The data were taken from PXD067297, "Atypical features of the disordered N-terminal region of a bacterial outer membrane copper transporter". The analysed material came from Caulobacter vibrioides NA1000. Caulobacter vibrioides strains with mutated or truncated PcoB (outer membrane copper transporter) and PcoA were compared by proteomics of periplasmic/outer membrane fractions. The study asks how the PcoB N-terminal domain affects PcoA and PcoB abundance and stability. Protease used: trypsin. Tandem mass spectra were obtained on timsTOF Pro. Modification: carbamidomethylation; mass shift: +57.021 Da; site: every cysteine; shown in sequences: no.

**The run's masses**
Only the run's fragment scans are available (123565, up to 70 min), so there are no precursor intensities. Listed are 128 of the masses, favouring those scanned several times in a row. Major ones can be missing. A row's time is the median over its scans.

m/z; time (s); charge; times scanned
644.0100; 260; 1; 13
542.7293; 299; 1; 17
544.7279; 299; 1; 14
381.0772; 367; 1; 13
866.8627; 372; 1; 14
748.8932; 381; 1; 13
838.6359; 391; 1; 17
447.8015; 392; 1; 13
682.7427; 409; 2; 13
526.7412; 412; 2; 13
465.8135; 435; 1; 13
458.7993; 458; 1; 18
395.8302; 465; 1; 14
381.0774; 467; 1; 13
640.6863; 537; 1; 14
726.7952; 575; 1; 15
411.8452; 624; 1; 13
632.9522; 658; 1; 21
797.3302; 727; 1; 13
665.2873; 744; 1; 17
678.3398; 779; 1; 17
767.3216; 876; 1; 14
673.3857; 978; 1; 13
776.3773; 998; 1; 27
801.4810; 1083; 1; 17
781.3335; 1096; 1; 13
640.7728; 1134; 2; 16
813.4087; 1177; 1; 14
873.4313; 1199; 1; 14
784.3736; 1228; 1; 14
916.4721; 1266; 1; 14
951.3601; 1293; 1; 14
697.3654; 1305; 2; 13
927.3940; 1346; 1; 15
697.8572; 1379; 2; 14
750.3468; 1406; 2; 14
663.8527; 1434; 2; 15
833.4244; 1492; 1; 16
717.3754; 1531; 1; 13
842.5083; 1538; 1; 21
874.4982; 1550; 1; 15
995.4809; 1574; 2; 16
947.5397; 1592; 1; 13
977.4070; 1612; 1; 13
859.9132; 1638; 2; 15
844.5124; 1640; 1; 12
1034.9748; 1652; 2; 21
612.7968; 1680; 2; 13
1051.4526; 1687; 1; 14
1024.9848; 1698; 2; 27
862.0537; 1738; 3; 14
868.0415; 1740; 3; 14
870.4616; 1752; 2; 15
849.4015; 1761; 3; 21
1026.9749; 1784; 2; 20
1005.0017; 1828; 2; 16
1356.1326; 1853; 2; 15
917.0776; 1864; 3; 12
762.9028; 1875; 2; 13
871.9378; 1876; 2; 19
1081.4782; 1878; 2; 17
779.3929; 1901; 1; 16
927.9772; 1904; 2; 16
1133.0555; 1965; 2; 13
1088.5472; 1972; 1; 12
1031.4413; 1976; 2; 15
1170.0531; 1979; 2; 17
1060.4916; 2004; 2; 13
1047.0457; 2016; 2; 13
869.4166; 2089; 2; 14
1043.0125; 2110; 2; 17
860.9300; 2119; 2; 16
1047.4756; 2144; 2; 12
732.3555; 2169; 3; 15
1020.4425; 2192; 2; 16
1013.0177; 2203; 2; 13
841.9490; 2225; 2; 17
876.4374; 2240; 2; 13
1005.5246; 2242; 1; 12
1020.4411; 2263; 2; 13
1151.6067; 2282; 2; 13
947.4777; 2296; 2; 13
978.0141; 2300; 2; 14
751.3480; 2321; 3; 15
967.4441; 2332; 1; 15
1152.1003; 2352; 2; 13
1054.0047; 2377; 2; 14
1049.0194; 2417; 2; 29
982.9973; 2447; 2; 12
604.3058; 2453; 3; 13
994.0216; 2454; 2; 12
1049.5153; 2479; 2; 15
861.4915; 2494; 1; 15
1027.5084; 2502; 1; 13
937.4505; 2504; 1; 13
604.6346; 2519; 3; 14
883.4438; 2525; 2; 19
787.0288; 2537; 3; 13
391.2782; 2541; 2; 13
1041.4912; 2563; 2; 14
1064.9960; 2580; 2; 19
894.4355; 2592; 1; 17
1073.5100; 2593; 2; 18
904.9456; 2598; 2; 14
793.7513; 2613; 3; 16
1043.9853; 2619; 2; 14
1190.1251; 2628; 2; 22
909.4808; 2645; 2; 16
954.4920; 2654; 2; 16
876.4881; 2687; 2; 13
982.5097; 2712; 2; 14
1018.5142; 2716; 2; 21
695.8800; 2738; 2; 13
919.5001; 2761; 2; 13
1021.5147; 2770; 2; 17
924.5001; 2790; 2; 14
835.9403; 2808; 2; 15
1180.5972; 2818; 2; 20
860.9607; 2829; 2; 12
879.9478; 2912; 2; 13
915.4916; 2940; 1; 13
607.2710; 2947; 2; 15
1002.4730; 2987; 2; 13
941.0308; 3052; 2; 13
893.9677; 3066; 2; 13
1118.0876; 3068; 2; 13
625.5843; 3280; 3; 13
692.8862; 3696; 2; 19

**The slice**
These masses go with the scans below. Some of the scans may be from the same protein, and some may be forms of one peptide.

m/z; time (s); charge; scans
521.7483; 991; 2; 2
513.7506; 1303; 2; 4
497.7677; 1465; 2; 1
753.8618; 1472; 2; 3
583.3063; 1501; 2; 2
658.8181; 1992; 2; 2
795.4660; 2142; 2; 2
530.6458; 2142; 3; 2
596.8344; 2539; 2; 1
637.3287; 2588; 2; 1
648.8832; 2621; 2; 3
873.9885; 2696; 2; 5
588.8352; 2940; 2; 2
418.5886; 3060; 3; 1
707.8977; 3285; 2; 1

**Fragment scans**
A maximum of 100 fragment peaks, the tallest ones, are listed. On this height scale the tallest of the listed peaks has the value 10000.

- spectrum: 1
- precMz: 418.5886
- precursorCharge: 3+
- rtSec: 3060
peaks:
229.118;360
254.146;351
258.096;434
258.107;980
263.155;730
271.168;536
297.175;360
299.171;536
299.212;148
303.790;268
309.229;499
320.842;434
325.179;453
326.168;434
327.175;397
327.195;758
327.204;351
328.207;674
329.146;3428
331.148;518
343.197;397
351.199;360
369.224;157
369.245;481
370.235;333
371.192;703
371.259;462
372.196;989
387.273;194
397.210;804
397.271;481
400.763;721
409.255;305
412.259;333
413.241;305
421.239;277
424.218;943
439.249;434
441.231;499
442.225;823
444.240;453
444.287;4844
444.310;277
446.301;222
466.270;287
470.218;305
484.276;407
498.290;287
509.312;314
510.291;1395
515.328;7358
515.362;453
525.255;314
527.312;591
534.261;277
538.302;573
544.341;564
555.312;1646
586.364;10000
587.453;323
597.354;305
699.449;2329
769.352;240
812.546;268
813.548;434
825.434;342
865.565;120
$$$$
Suggested sequence: LDAAALIAAGVIR (confidence 0.99)
From: Large ribosomal subunit protein uL15 (rplO, B8H4F3)
Fragment matches: y3+ 387.273, y4+ 444.287, y5+ 515.328, y6+ 586.364, y7+ 699.449, y8+ 812.546, b2+ 229.118, b4+ 371.192, b5+ 442.225, b6+ 555.312, b5-H2O+ 424.218, a4+ 343.197, int DAA 258.107, int AAGV 299.171, int AAAL 327.204, int DAAA 329.146

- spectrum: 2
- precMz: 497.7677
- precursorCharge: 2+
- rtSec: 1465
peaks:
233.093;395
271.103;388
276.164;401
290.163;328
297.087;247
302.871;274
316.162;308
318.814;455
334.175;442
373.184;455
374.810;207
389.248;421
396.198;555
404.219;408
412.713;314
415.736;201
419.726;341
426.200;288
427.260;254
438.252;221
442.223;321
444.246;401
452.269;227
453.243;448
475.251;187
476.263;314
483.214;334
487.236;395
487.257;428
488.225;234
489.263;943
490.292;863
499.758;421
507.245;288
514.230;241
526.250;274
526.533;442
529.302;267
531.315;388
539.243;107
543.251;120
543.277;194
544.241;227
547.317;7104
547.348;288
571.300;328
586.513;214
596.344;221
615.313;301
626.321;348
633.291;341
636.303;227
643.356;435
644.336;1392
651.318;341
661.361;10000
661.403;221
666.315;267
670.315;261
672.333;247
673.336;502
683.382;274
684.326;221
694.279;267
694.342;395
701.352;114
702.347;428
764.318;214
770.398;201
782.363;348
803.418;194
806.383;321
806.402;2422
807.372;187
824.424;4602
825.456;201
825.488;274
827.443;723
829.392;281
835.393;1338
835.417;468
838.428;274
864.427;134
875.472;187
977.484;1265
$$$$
Suggested sequence: GLYNGTLTR (confidence 0.99)
From: Uncharacterized protein (CCNA_03327, A0A0H3CCU2)
Fragment matches: y2+ 276.164, y3+ 389.248, y4+ 490.292, y5+ 547.317, y6+ 661.361, y7+ 824.424, y7++ 412.713, b3+ 334.175, y5-H2O+ 529.302, y6-H2O+ 643.356, y6-NH3+ 644.336, y7-H2O+ 806.402, b3-H2O+ 316.162, b5-H2O+ 487.236, b7-H2O+ 701.352, b7-NH3+ 702.347, prec-NH3++ 489.263

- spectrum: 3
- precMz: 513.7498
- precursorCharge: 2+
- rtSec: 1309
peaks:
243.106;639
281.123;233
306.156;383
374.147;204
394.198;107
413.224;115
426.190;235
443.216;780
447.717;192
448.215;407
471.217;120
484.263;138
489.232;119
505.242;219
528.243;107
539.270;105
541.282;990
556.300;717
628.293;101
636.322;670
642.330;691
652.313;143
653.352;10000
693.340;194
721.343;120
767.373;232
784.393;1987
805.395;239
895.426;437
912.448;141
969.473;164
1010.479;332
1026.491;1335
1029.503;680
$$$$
Suggested sequence: GGQMPLHMR (confidence 0.99)
From: Large ribosomal subunit protein uL15 (rplO, B8H4F3)
Fragment matches: y2+ 306.156, y3+ 443.216, y4+ 556.300, y5+ 653.352, y6+ 784.393, y7+ 912.448, y8+ 969.473, b3+ 243.106, b4+ 374.147, b7+ 721.343, y3-NH3+ 426.190, y4-NH3+ 539.270, y5-NH3+ 636.322, y6-NH3+ 767.373, y7-NH3+ 895.426, y7-NH3++ 448.215, prec-NH3++ 505.242, prec+ 1026.491

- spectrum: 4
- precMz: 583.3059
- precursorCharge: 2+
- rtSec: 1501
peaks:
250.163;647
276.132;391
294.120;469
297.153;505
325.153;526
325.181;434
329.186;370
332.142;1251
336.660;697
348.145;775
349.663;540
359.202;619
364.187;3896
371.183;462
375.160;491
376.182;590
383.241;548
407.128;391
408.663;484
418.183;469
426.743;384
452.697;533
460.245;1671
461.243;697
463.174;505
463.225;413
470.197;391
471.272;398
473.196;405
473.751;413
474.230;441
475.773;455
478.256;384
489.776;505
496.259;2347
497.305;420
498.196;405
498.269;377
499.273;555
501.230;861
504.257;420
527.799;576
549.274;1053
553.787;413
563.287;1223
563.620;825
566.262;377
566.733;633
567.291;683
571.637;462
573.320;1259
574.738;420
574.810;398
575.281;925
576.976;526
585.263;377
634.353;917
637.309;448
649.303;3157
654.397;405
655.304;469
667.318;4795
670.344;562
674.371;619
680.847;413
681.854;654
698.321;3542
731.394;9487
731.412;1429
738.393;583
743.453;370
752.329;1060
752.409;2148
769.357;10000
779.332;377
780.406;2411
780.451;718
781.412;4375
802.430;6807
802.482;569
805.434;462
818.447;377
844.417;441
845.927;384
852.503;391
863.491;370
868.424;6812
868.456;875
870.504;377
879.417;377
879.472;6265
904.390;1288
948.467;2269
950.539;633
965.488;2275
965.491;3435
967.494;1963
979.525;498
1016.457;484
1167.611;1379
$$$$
Suggested sequence: SLYAGTIKPSE (confidence 0.99)
From: 1-(5-phosphoribosyl)-5-[(5-phosphoribosylamino)methylideneamino] imidazole-4-carboxamide isomerase (hisA, Q9A230)
Fragment matches: y3+ 332.142, y4+ 460.245, y5+ 573.320, y6+ 674.371, y7+ 731.394, y8+ 802.430, y9+ 965.491, b3+ 364.187, y9-NH3+ 948.467, b5-H2O+ 474.230, b6-H2O+ 575.281

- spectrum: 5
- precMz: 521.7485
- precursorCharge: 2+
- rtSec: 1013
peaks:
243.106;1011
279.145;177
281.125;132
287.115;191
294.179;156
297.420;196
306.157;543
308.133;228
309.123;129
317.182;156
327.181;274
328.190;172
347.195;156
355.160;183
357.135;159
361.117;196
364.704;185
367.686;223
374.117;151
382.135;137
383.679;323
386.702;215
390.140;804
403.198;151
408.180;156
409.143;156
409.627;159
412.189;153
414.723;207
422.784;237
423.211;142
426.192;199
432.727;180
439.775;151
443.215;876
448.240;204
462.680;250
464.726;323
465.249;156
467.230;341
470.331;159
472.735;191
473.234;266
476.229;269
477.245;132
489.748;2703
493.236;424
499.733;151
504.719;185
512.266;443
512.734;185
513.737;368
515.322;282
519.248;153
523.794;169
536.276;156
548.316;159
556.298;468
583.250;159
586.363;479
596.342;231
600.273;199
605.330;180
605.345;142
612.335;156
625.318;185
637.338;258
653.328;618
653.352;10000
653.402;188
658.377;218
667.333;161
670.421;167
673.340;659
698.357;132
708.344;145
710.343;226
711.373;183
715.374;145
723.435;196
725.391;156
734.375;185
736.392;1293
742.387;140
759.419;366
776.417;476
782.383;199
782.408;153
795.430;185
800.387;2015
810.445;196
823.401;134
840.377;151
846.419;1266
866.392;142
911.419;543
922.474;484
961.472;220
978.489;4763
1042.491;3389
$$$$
Compared with scan 3, the neutral mass is about 16.00 Da heavier. Recurring here: that scan's b3+, y2+, y3+, y4+ and y5+. Moved by the same mass: that scan's b4+ to 390.140, y6+ to 800.387.
Suggested sequence: GGQM[Oxidation]PLHMR (confidence 0.99)
From: Large ribosomal subunit protein uL15 (rplO, B8H4F3)
Fragment matches: y2+ 306.157, y3+ 443.215, y4+ 556.298, y5+ 653.352, y5++ 327.181, y6+ 800.387, y7++ 464.726, y8++ 493.236, b3+ 243.106, b4+ 390.140, b6+ 600.273, y3-NH3+ 426.192, y6-CH4SO+ 736.392, y7-NH3+ 911.419, y7-CH4SO++ 432.727, b6-CH4SO+ 536.276, b6-NH3+ 583.250, b7-CH4SO+ 673.340, prec-CH4SO++ 489.748, prec-H2O++ 512.734, prec+ 1042.491

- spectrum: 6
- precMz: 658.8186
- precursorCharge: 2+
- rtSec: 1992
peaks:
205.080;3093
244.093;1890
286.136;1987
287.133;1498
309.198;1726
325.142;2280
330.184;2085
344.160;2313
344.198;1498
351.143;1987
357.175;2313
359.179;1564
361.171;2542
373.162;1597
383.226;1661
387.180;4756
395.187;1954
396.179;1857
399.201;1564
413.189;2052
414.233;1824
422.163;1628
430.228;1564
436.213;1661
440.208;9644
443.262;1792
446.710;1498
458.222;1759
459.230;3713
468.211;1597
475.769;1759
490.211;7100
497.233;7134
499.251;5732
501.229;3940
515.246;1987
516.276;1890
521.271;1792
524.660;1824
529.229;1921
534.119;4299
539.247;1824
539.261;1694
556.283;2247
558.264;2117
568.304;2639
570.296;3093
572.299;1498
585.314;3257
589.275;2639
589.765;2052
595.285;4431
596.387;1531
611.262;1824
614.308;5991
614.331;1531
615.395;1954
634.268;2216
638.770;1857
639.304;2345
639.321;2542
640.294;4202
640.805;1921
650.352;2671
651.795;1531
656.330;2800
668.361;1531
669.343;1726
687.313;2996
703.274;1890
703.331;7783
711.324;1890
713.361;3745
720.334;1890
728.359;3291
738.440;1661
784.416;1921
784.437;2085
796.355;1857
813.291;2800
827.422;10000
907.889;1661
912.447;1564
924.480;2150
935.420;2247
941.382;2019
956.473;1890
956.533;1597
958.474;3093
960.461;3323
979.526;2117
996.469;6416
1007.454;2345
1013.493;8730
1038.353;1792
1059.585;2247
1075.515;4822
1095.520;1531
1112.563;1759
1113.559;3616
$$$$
Suggested sequence: DGALTGVNVEGVGE (confidence 0.99)
From: 1-(5-phosphoribosyl)-5-[(5-phosphoribosylamino)methylideneamino] imidazole-4-carboxamide isomerase (hisA, Q9A230)
Fragment matches: y2+ 205.080, y4+ 361.171, y5+ 490.211, y6+ 589.275, y7+ 703.331, y10+ 960.461, b3+ 244.093, b4+ 357.175, b5+ 458.222, b6+ 515.246, b7+ 614.308, b8+ 728.359, b9+ 827.422, b10+ 956.473, b11+ 1013.493, b12+ 1112.563, y3-H2O+ 286.136, b5-H2O+ 440.208, b6-H2O+ 497.233, b8-NH3+ 711.324, b11-NH3+ 996.469, b12-NH3+ 1095.520, a5+ 430.228

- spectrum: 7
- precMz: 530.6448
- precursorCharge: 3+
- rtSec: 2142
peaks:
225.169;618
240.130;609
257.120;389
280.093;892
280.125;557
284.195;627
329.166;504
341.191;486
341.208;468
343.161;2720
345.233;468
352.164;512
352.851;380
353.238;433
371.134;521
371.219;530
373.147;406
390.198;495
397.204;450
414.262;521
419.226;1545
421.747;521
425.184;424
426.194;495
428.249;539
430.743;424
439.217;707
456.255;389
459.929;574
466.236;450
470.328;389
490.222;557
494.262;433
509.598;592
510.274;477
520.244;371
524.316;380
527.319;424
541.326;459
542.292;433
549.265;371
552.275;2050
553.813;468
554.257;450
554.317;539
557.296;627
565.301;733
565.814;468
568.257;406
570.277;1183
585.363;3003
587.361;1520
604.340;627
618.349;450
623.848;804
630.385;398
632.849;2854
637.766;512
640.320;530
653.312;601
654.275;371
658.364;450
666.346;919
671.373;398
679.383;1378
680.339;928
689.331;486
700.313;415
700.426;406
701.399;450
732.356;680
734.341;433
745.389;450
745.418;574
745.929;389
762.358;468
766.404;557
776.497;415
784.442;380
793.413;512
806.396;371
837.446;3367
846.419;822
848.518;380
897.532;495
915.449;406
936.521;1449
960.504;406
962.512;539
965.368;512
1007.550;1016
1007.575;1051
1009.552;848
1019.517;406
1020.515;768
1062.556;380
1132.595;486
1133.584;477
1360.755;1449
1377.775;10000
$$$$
Suggested sequence: VILGTVAVHDPELVK (confidence 0.99)
From: 1-(5-phosphoribosyl)-5-[(5-phosphoribosylamino)methylideneamino] imidazole-4-carboxamide isomerase (hisA, Q9A230)
Fragment matches: y5+ 585.363, y7+ 837.446, y7++ 419.226, y8+ 936.521, y9+ 1007.550, y10++ 553.813, y11++ 604.340, y12++ 632.849, y13+ 1377.775, y13+++ 459.929, y14++ 745.929, y12-H2O++ 623.848, y13-NH3+ 1360.755, int ILG 284.195, int VHD 352.164, y10++ isotope 554.317

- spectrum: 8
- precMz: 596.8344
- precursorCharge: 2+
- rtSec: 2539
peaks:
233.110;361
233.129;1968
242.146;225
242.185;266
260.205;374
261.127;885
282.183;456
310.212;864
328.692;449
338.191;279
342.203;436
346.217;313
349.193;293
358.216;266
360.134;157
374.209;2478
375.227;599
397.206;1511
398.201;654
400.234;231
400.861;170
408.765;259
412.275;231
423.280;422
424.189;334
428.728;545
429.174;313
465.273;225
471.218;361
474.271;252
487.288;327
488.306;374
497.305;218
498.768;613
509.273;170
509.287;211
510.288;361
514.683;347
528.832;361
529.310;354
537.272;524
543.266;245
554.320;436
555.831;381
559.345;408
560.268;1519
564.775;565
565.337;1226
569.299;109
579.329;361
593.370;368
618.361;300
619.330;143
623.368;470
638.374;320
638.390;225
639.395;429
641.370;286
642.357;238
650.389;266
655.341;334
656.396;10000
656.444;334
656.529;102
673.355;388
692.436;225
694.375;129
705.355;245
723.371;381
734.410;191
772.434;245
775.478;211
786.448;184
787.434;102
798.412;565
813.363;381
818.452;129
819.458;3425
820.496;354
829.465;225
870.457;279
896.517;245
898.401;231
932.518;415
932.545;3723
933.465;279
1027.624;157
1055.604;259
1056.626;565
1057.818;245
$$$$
Suggested sequence: M[Oxidation]ILYPAIDLK (confidence 0.99)
From: 1-(5-phosphoribosyl)-5-[(5-phosphoribosylamino)methylideneamino] imidazole-4-carboxamide isomerase (hisA, Q9A230)
Fragment matches: y3+ 375.227, y4+ 488.306, y5+ 559.345, y6+ 656.396, y7+ 819.458, y8+ 932.545, b2+ 261.127, b3+ 374.209, b4+ 537.272, b6+ 705.355, b7+ 818.452, b8+ 933.465, y2-H2O+ 242.185, y6-H2O+ 638.390, y9-H2O+ 1027.624, b3-CH4SO+ 310.212, a2+ 233.129, a3+ 346.217, int PAI 282.183, int IDL 342.203, int PAID 397.206, int ILYP 487.288, int PAIDL 510.288

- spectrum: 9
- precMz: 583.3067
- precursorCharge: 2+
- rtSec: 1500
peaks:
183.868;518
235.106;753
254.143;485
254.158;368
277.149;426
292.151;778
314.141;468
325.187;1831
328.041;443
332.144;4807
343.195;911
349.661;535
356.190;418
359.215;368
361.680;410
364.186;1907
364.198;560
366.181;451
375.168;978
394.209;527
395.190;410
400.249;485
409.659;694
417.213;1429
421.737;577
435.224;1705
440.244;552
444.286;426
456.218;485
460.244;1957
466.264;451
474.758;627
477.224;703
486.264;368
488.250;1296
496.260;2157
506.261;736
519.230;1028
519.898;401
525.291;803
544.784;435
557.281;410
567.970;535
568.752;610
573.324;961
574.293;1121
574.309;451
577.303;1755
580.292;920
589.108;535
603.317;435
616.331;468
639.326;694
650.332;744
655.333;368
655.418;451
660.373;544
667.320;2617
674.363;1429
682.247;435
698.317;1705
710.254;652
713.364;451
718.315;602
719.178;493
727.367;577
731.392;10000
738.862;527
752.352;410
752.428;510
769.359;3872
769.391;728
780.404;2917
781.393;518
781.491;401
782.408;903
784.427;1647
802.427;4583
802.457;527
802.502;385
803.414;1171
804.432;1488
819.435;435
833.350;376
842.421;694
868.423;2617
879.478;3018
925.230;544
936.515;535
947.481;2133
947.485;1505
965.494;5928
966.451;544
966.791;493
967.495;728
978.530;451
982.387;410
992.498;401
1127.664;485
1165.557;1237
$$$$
The same precursor as scan 4 and at about the same time. Shared peaks include scan 4's b3+, y3+, y4+, y5+, y6+, y7+, y8+ and y9+.
Suggested sequence: SLYAGTIKPSE (confidence 0.99)
From: 1-(5-phosphoribosyl)-5-[(5-phosphoribosylamino)methylideneamino] imidazole-4-carboxamide isomerase (hisA, Q9A230)
Fragment matches: y3+ 332.144, y4+ 460.244, y5+ 573.324, y6+ 674.363, y7+ 731.392, y8+ 802.427, y9+ 965.494, b3+ 364.186, b4+ 435.224, b9++ 466.264, y8-H2O+ 784.427, y9-H2O+ 947.485, b4-H2O+ 417.213, prec-H2O++ 574.309, int AGTI 343.195

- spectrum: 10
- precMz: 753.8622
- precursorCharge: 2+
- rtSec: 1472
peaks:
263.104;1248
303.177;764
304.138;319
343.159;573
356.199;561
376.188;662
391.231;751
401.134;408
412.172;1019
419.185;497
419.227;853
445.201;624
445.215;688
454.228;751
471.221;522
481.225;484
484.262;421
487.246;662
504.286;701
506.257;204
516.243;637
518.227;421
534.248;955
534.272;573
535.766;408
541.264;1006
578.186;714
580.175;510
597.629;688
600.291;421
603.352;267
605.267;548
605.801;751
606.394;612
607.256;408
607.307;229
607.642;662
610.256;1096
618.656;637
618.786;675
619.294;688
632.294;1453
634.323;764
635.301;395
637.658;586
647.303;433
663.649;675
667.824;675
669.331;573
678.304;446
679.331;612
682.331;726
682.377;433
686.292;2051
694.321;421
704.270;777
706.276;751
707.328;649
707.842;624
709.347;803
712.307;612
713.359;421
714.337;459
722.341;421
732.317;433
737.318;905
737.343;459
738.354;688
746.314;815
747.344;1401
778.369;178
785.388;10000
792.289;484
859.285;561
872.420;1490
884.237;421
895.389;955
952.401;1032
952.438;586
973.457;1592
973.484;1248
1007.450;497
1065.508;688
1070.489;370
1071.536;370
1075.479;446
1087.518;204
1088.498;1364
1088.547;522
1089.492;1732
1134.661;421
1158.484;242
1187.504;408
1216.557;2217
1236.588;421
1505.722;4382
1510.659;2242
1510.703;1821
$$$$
Suggested sequence: ATVFN[Deamidated]TSPADQAQR (confidence 0.75) / another sequence or form (confidence 0.25)
From: 1-(5-phosphoribosyl)-5-[(5-phosphoribosylamino)methylideneamino] imidazole-4-carboxamide isomerase (hisA, Q9A230), if the peptide is right
Fragment matches: y2+ 303.177, y7+ 785.388, y8+ 872.420, y9+ 973.457, y9++ 487.246, y10+ 1088.498, y12++ 667.824, b4+ 419.227, b5+ 534.248, b6+ 635.301, b7+ 722.341, y4-H2O+ 484.262, y10-H2O+ 1070.489, y13-H2O++ 709.347, b5-H2O+ 516.243, b12-NH3+ 1187.504, a4+ 391.231, a5+ 506.257, a6+ 607.307, y10+ isotope 1089.492

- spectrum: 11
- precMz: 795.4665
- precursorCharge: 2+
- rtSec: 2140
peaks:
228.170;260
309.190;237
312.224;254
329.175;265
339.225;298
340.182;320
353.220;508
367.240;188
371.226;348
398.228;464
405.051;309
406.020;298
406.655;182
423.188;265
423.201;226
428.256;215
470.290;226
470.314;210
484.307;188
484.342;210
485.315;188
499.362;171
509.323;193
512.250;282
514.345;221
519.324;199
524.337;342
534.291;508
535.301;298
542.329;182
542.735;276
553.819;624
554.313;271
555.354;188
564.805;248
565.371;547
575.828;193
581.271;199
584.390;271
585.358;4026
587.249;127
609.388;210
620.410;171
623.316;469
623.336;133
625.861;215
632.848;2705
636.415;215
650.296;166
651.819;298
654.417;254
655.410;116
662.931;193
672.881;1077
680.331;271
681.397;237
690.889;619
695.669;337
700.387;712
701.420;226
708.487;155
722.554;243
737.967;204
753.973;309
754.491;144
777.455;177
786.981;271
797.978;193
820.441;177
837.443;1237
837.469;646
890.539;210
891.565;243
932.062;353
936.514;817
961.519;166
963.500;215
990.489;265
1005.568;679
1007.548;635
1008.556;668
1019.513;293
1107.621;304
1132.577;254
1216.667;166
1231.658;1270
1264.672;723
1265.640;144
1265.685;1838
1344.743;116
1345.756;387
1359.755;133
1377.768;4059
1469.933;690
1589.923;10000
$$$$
The same neutral mass as scan 7, in a different charge state and at about the same time. The peaks in common include scan 7's y5+, y7+, y8+, y9+, y10++, y12++ and y13+.
Suggested sequence: VILGTVAVHDPELVK (confidence 0.99)
From: 1-(5-phosphoribosyl)-5-[(5-phosphoribosylamino)methylideneamino] imidazole-4-carboxamide isomerase (hisA, Q9A230)
Fragment matches: y5+ 585.358, y6+ 700.387, y7+ 837.443, y8+ 936.514, y9+ 1007.548, y10++ 553.819, y12+ 1264.672, y12++ 632.848, y13+ 1377.768, b5+ 484.307, b7+ 654.417, b9+ 890.539, b10+ 1005.568, b12+ 1231.658, b13+ 1344.743, b13++ 672.881, y2-H2O+ 228.170, y4-H2O+ 470.290, y13-H2O+ 1359.755, b6-H2O+ 565.371, b7-H2O+ 636.415, prec+ 1589.923, int PEL 340.182, int LGTV 371.226, y9+ isotope 1008.556

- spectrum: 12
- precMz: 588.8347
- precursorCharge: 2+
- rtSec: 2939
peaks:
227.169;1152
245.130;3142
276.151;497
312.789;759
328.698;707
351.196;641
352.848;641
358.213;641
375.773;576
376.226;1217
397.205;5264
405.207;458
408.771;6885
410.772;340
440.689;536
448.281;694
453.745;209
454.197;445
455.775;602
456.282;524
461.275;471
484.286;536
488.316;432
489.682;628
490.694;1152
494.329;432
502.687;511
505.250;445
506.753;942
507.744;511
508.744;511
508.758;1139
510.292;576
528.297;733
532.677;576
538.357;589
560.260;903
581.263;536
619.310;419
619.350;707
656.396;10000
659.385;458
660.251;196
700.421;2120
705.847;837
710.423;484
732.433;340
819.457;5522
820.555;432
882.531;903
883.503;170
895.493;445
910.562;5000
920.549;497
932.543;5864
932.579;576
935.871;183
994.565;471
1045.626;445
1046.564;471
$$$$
Compared with scan 8, this peptide measures about 16.00 Da lighter. The peaks in common include that scan's y6+, y7+ and y8+. Shifted by that mass: that scan's b2+ to 245.130, b3+ to 358.213.
Suggested sequence: MILYPAIDLK (confidence 0.99)
From: 1-(5-phosphoribosyl)-5-[(5-phosphoribosylamino)methylideneamino] imidazole-4-carboxamide isomerase (hisA, Q9A230)
Fragment matches: y6+ 656.396, y6++ 328.698, y7+ 819.457, y8+ 932.543, y9+ 1045.626, b2+ 245.130, b3+ 358.213, int PAID 397.205, int PAIDL 510.292

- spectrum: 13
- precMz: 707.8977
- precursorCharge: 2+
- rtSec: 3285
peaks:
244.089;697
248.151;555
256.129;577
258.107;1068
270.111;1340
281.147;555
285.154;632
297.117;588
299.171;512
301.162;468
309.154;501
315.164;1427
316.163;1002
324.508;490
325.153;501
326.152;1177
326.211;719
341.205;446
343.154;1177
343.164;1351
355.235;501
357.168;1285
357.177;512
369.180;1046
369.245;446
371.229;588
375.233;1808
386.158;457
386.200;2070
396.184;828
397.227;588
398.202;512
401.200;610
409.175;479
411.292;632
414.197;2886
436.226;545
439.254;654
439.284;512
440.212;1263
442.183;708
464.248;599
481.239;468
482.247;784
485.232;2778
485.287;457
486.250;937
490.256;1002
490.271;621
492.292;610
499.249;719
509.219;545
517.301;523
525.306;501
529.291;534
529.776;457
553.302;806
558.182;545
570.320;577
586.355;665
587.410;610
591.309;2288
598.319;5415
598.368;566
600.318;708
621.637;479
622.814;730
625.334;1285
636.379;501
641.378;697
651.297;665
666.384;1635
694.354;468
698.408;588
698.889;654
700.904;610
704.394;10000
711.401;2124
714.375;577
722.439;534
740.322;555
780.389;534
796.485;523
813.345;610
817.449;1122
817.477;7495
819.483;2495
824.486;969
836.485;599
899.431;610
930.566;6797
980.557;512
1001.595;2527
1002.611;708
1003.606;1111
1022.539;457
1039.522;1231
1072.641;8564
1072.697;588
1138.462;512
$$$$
Suggested sequence: DAGVAALIITDISR (confidence 0.99)
From: 1-(5-phosphoribosyl)-5-[(5-phosphoribosylamino)methylideneamino] imidazole-4-carboxamide isomerase (hisA, Q9A230)
Fragment matches: y3+ 375.233, y4+ 490.256, y5+ 591.309, y6+ 704.394, y7+ 817.477, y8+ 930.566, y9+ 1001.595, y10+ 1072.641, y11++ 586.355, b3+ 244.089, b4+ 343.164, b5+ 414.197, b6+ 485.232, b7+ 598.319, b8+ 711.401, b9+ 824.486, y9-H2O++ 492.292, y13-H2O++ 641.378, b4-H2O+ 325.153, b5-H2O+ 396.184, b11-H2O+ 1022.539, a4+ 315.164, a5+ 386.200, a7+ 570.320, prec-H2O++ 698.889, int AGVA 299.171, int VAAL 355.235

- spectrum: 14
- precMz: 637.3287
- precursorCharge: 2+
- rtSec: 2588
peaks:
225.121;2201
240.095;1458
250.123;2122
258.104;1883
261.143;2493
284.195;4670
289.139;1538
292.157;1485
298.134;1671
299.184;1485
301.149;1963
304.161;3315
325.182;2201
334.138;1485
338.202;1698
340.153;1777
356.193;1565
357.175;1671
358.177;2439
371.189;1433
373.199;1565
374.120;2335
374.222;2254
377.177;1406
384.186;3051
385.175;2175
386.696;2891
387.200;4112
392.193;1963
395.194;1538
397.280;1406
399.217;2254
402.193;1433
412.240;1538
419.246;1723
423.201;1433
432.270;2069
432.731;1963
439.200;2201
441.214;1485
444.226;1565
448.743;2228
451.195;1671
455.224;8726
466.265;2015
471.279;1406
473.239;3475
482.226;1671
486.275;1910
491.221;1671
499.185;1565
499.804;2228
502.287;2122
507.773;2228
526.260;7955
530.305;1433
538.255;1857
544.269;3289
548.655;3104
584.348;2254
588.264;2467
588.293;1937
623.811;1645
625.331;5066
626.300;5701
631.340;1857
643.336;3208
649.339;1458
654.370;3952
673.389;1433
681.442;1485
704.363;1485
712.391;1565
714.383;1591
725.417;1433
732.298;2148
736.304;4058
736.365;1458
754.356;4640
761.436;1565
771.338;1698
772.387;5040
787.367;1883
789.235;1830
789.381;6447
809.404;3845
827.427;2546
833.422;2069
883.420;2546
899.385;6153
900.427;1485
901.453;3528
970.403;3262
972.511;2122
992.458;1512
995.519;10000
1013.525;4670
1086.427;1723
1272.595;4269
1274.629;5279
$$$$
Suggested sequence: SVNTAAVEQILE (confidence 0.99)
From: 1-(5-phosphoribosyl)-5-[(5-phosphoribosylamino)methylideneamino] imidazole-4-carboxamide isomerase (hisA, Q9A230)
Fragment matches: y2+ 261.143, y3+ 374.222, y4+ 502.287, y5+ 631.340, b3+ 301.149, b4+ 402.193, b5+ 473.239, b6+ 544.269, b7+ 643.336, b8+ 772.387, b9+ 900.427, b10+ 1013.525, y6-H2O+ 712.391, b4-H2O+ 384.186, b4-NH3+ 385.175, b5-H2O+ 455.224, b6-H2O+ 526.260, b7-H2O+ 625.331, b7-NH3+ 626.300, b8-H2O+ 754.356, b9-NH3+ 883.420, b10-H2O+ 995.519, int VEQ 357.175, int EQI 371.189

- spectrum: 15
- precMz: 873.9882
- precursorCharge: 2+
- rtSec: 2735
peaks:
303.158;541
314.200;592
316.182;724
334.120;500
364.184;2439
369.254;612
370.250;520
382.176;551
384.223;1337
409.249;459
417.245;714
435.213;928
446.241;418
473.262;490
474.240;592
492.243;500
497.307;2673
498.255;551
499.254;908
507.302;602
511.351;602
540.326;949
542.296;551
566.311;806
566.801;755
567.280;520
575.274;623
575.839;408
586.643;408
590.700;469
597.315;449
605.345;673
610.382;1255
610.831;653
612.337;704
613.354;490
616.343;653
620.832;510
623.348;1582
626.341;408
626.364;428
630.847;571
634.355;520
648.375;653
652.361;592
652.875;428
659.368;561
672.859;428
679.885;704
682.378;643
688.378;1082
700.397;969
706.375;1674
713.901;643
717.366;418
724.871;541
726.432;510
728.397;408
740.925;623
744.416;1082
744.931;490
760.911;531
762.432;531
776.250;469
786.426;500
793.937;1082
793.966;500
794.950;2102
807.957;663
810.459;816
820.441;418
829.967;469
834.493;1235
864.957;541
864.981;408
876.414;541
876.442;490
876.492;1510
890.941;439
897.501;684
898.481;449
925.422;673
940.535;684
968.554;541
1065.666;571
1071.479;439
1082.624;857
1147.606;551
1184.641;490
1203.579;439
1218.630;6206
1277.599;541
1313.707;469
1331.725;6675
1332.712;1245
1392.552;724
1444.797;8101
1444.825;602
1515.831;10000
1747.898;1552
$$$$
Suggested sequence: SLYAGTIKPSEALIAAAA (confidence 0.99)
From: 1-(5-phosphoribosyl)-5-[(5-phosphoribosylamino)methylideneamino] imidazole-4-carboxamide isomerase (hisA, Q9A230)
Fragment matches: b3+ 364.184, b5+ 492.243, b7+ 706.375, b11+ 1147.606, b12+ 1218.630, b13+ 1331.725, b14+ 1444.797, b15+ 1515.831, b16++ 793.937, b6-H2O+ 575.274, b13-H2O+ 1313.707, b14-H2O++ 713.901, b17-H2O++ 820.441, prec-H2O++ 864.981, int PSEAL 498.255

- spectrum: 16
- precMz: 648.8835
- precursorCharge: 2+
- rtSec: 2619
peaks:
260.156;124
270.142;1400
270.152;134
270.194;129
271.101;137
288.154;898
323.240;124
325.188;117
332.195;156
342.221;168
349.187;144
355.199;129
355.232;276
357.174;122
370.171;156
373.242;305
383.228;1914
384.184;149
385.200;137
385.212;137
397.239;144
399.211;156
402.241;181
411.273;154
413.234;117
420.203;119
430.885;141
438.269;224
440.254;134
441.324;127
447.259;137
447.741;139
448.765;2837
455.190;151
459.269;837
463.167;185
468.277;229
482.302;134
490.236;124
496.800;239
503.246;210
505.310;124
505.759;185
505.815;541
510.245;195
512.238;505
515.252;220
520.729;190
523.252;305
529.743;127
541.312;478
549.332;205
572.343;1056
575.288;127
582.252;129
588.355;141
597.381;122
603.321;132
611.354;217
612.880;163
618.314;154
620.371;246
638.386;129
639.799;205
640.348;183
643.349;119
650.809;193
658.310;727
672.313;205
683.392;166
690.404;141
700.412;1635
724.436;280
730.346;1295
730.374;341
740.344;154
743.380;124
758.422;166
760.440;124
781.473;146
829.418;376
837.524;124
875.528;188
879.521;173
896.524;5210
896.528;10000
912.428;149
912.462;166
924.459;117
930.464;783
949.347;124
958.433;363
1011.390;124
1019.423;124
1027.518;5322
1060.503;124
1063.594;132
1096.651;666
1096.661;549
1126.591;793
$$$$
Suggested sequence: SISIPVQLGGGIR (confidence 0.99)
From: 1-(5-phosphoribosyl)-5-[(5-phosphoribosylamino)methylideneamino] imidazole-4-carboxamide isomerase (hisA, Q9A230)
Fragment matches: y4+ 402.241, y5+ 459.269, y6+ 572.343, y7+ 700.412, y9+ 896.528, y9++ 448.765, y10++ 505.310, y11+ 1096.651, b3+ 288.154, y2-H2O+ 270.194, y4-NH3+ 385.212, y7-NH3+ 683.392, y9-NH3+ 879.521, y9-NH3++ 440.254, y10-NH3++ 496.800, b3-H2O+ 270.142, b4-H2O+ 383.228, a3+ 260.156, int PVQ 325.188, int IPVQ 438.269

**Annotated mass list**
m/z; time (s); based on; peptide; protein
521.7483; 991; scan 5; GGQM[Oxidation]PLHMR; rplO
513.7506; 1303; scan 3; GGQMPLHMR; rplO
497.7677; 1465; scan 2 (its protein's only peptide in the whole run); GLYNGTLTR; Uncharacterized protein (A0A0H3CCU2) (rests on one peptide)
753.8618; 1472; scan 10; ATVFN[Deamidated]TSPADQAQR (uncertain); hisA, if the peptide is right
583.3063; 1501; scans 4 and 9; SLYAGTIKPSE; hisA
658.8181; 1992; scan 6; DGALTGVNVEGVGE; hisA
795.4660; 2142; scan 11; VILGTVAVHDPELVK; hisA
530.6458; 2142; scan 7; VILGTVAVHDPELVK; hisA
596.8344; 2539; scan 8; M[Oxidation]ILYPAIDLK; hisA
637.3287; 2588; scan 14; SVNTAAVEQILE; hisA
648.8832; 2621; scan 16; SISIPVQLGGGIR; hisA
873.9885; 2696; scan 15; SLYAGTIKPSEALIAAAA; hisA
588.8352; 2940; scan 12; MILYPAIDLK; hisA
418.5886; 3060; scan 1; LDAAALIAAGVIR; rplO
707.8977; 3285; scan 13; DAGVAALIITDISR; hisA

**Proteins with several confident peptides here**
- Scans 1, 3 and 5: 2 peptides of Large ribosomal subunit protein uL15 (rplO, B8H4F3). These scans cover residues 52-60 and 97-109 of its 161 residues.
- Scans 4, 6, 7, 8, 9, 11, 12, 13, 14, 15 and 16: 8 peptides of 1-(5-phosphoribosyl)-5-[(5-phosphoribosylamino)methylideneamino] imidazole-4-carboxamide isomerase (hisA, Q9A230). These scans cover residues 1-10, 60-84, 100-114, 157-184 and 224-241 of its 241 residues. Scan 10 may belong here too.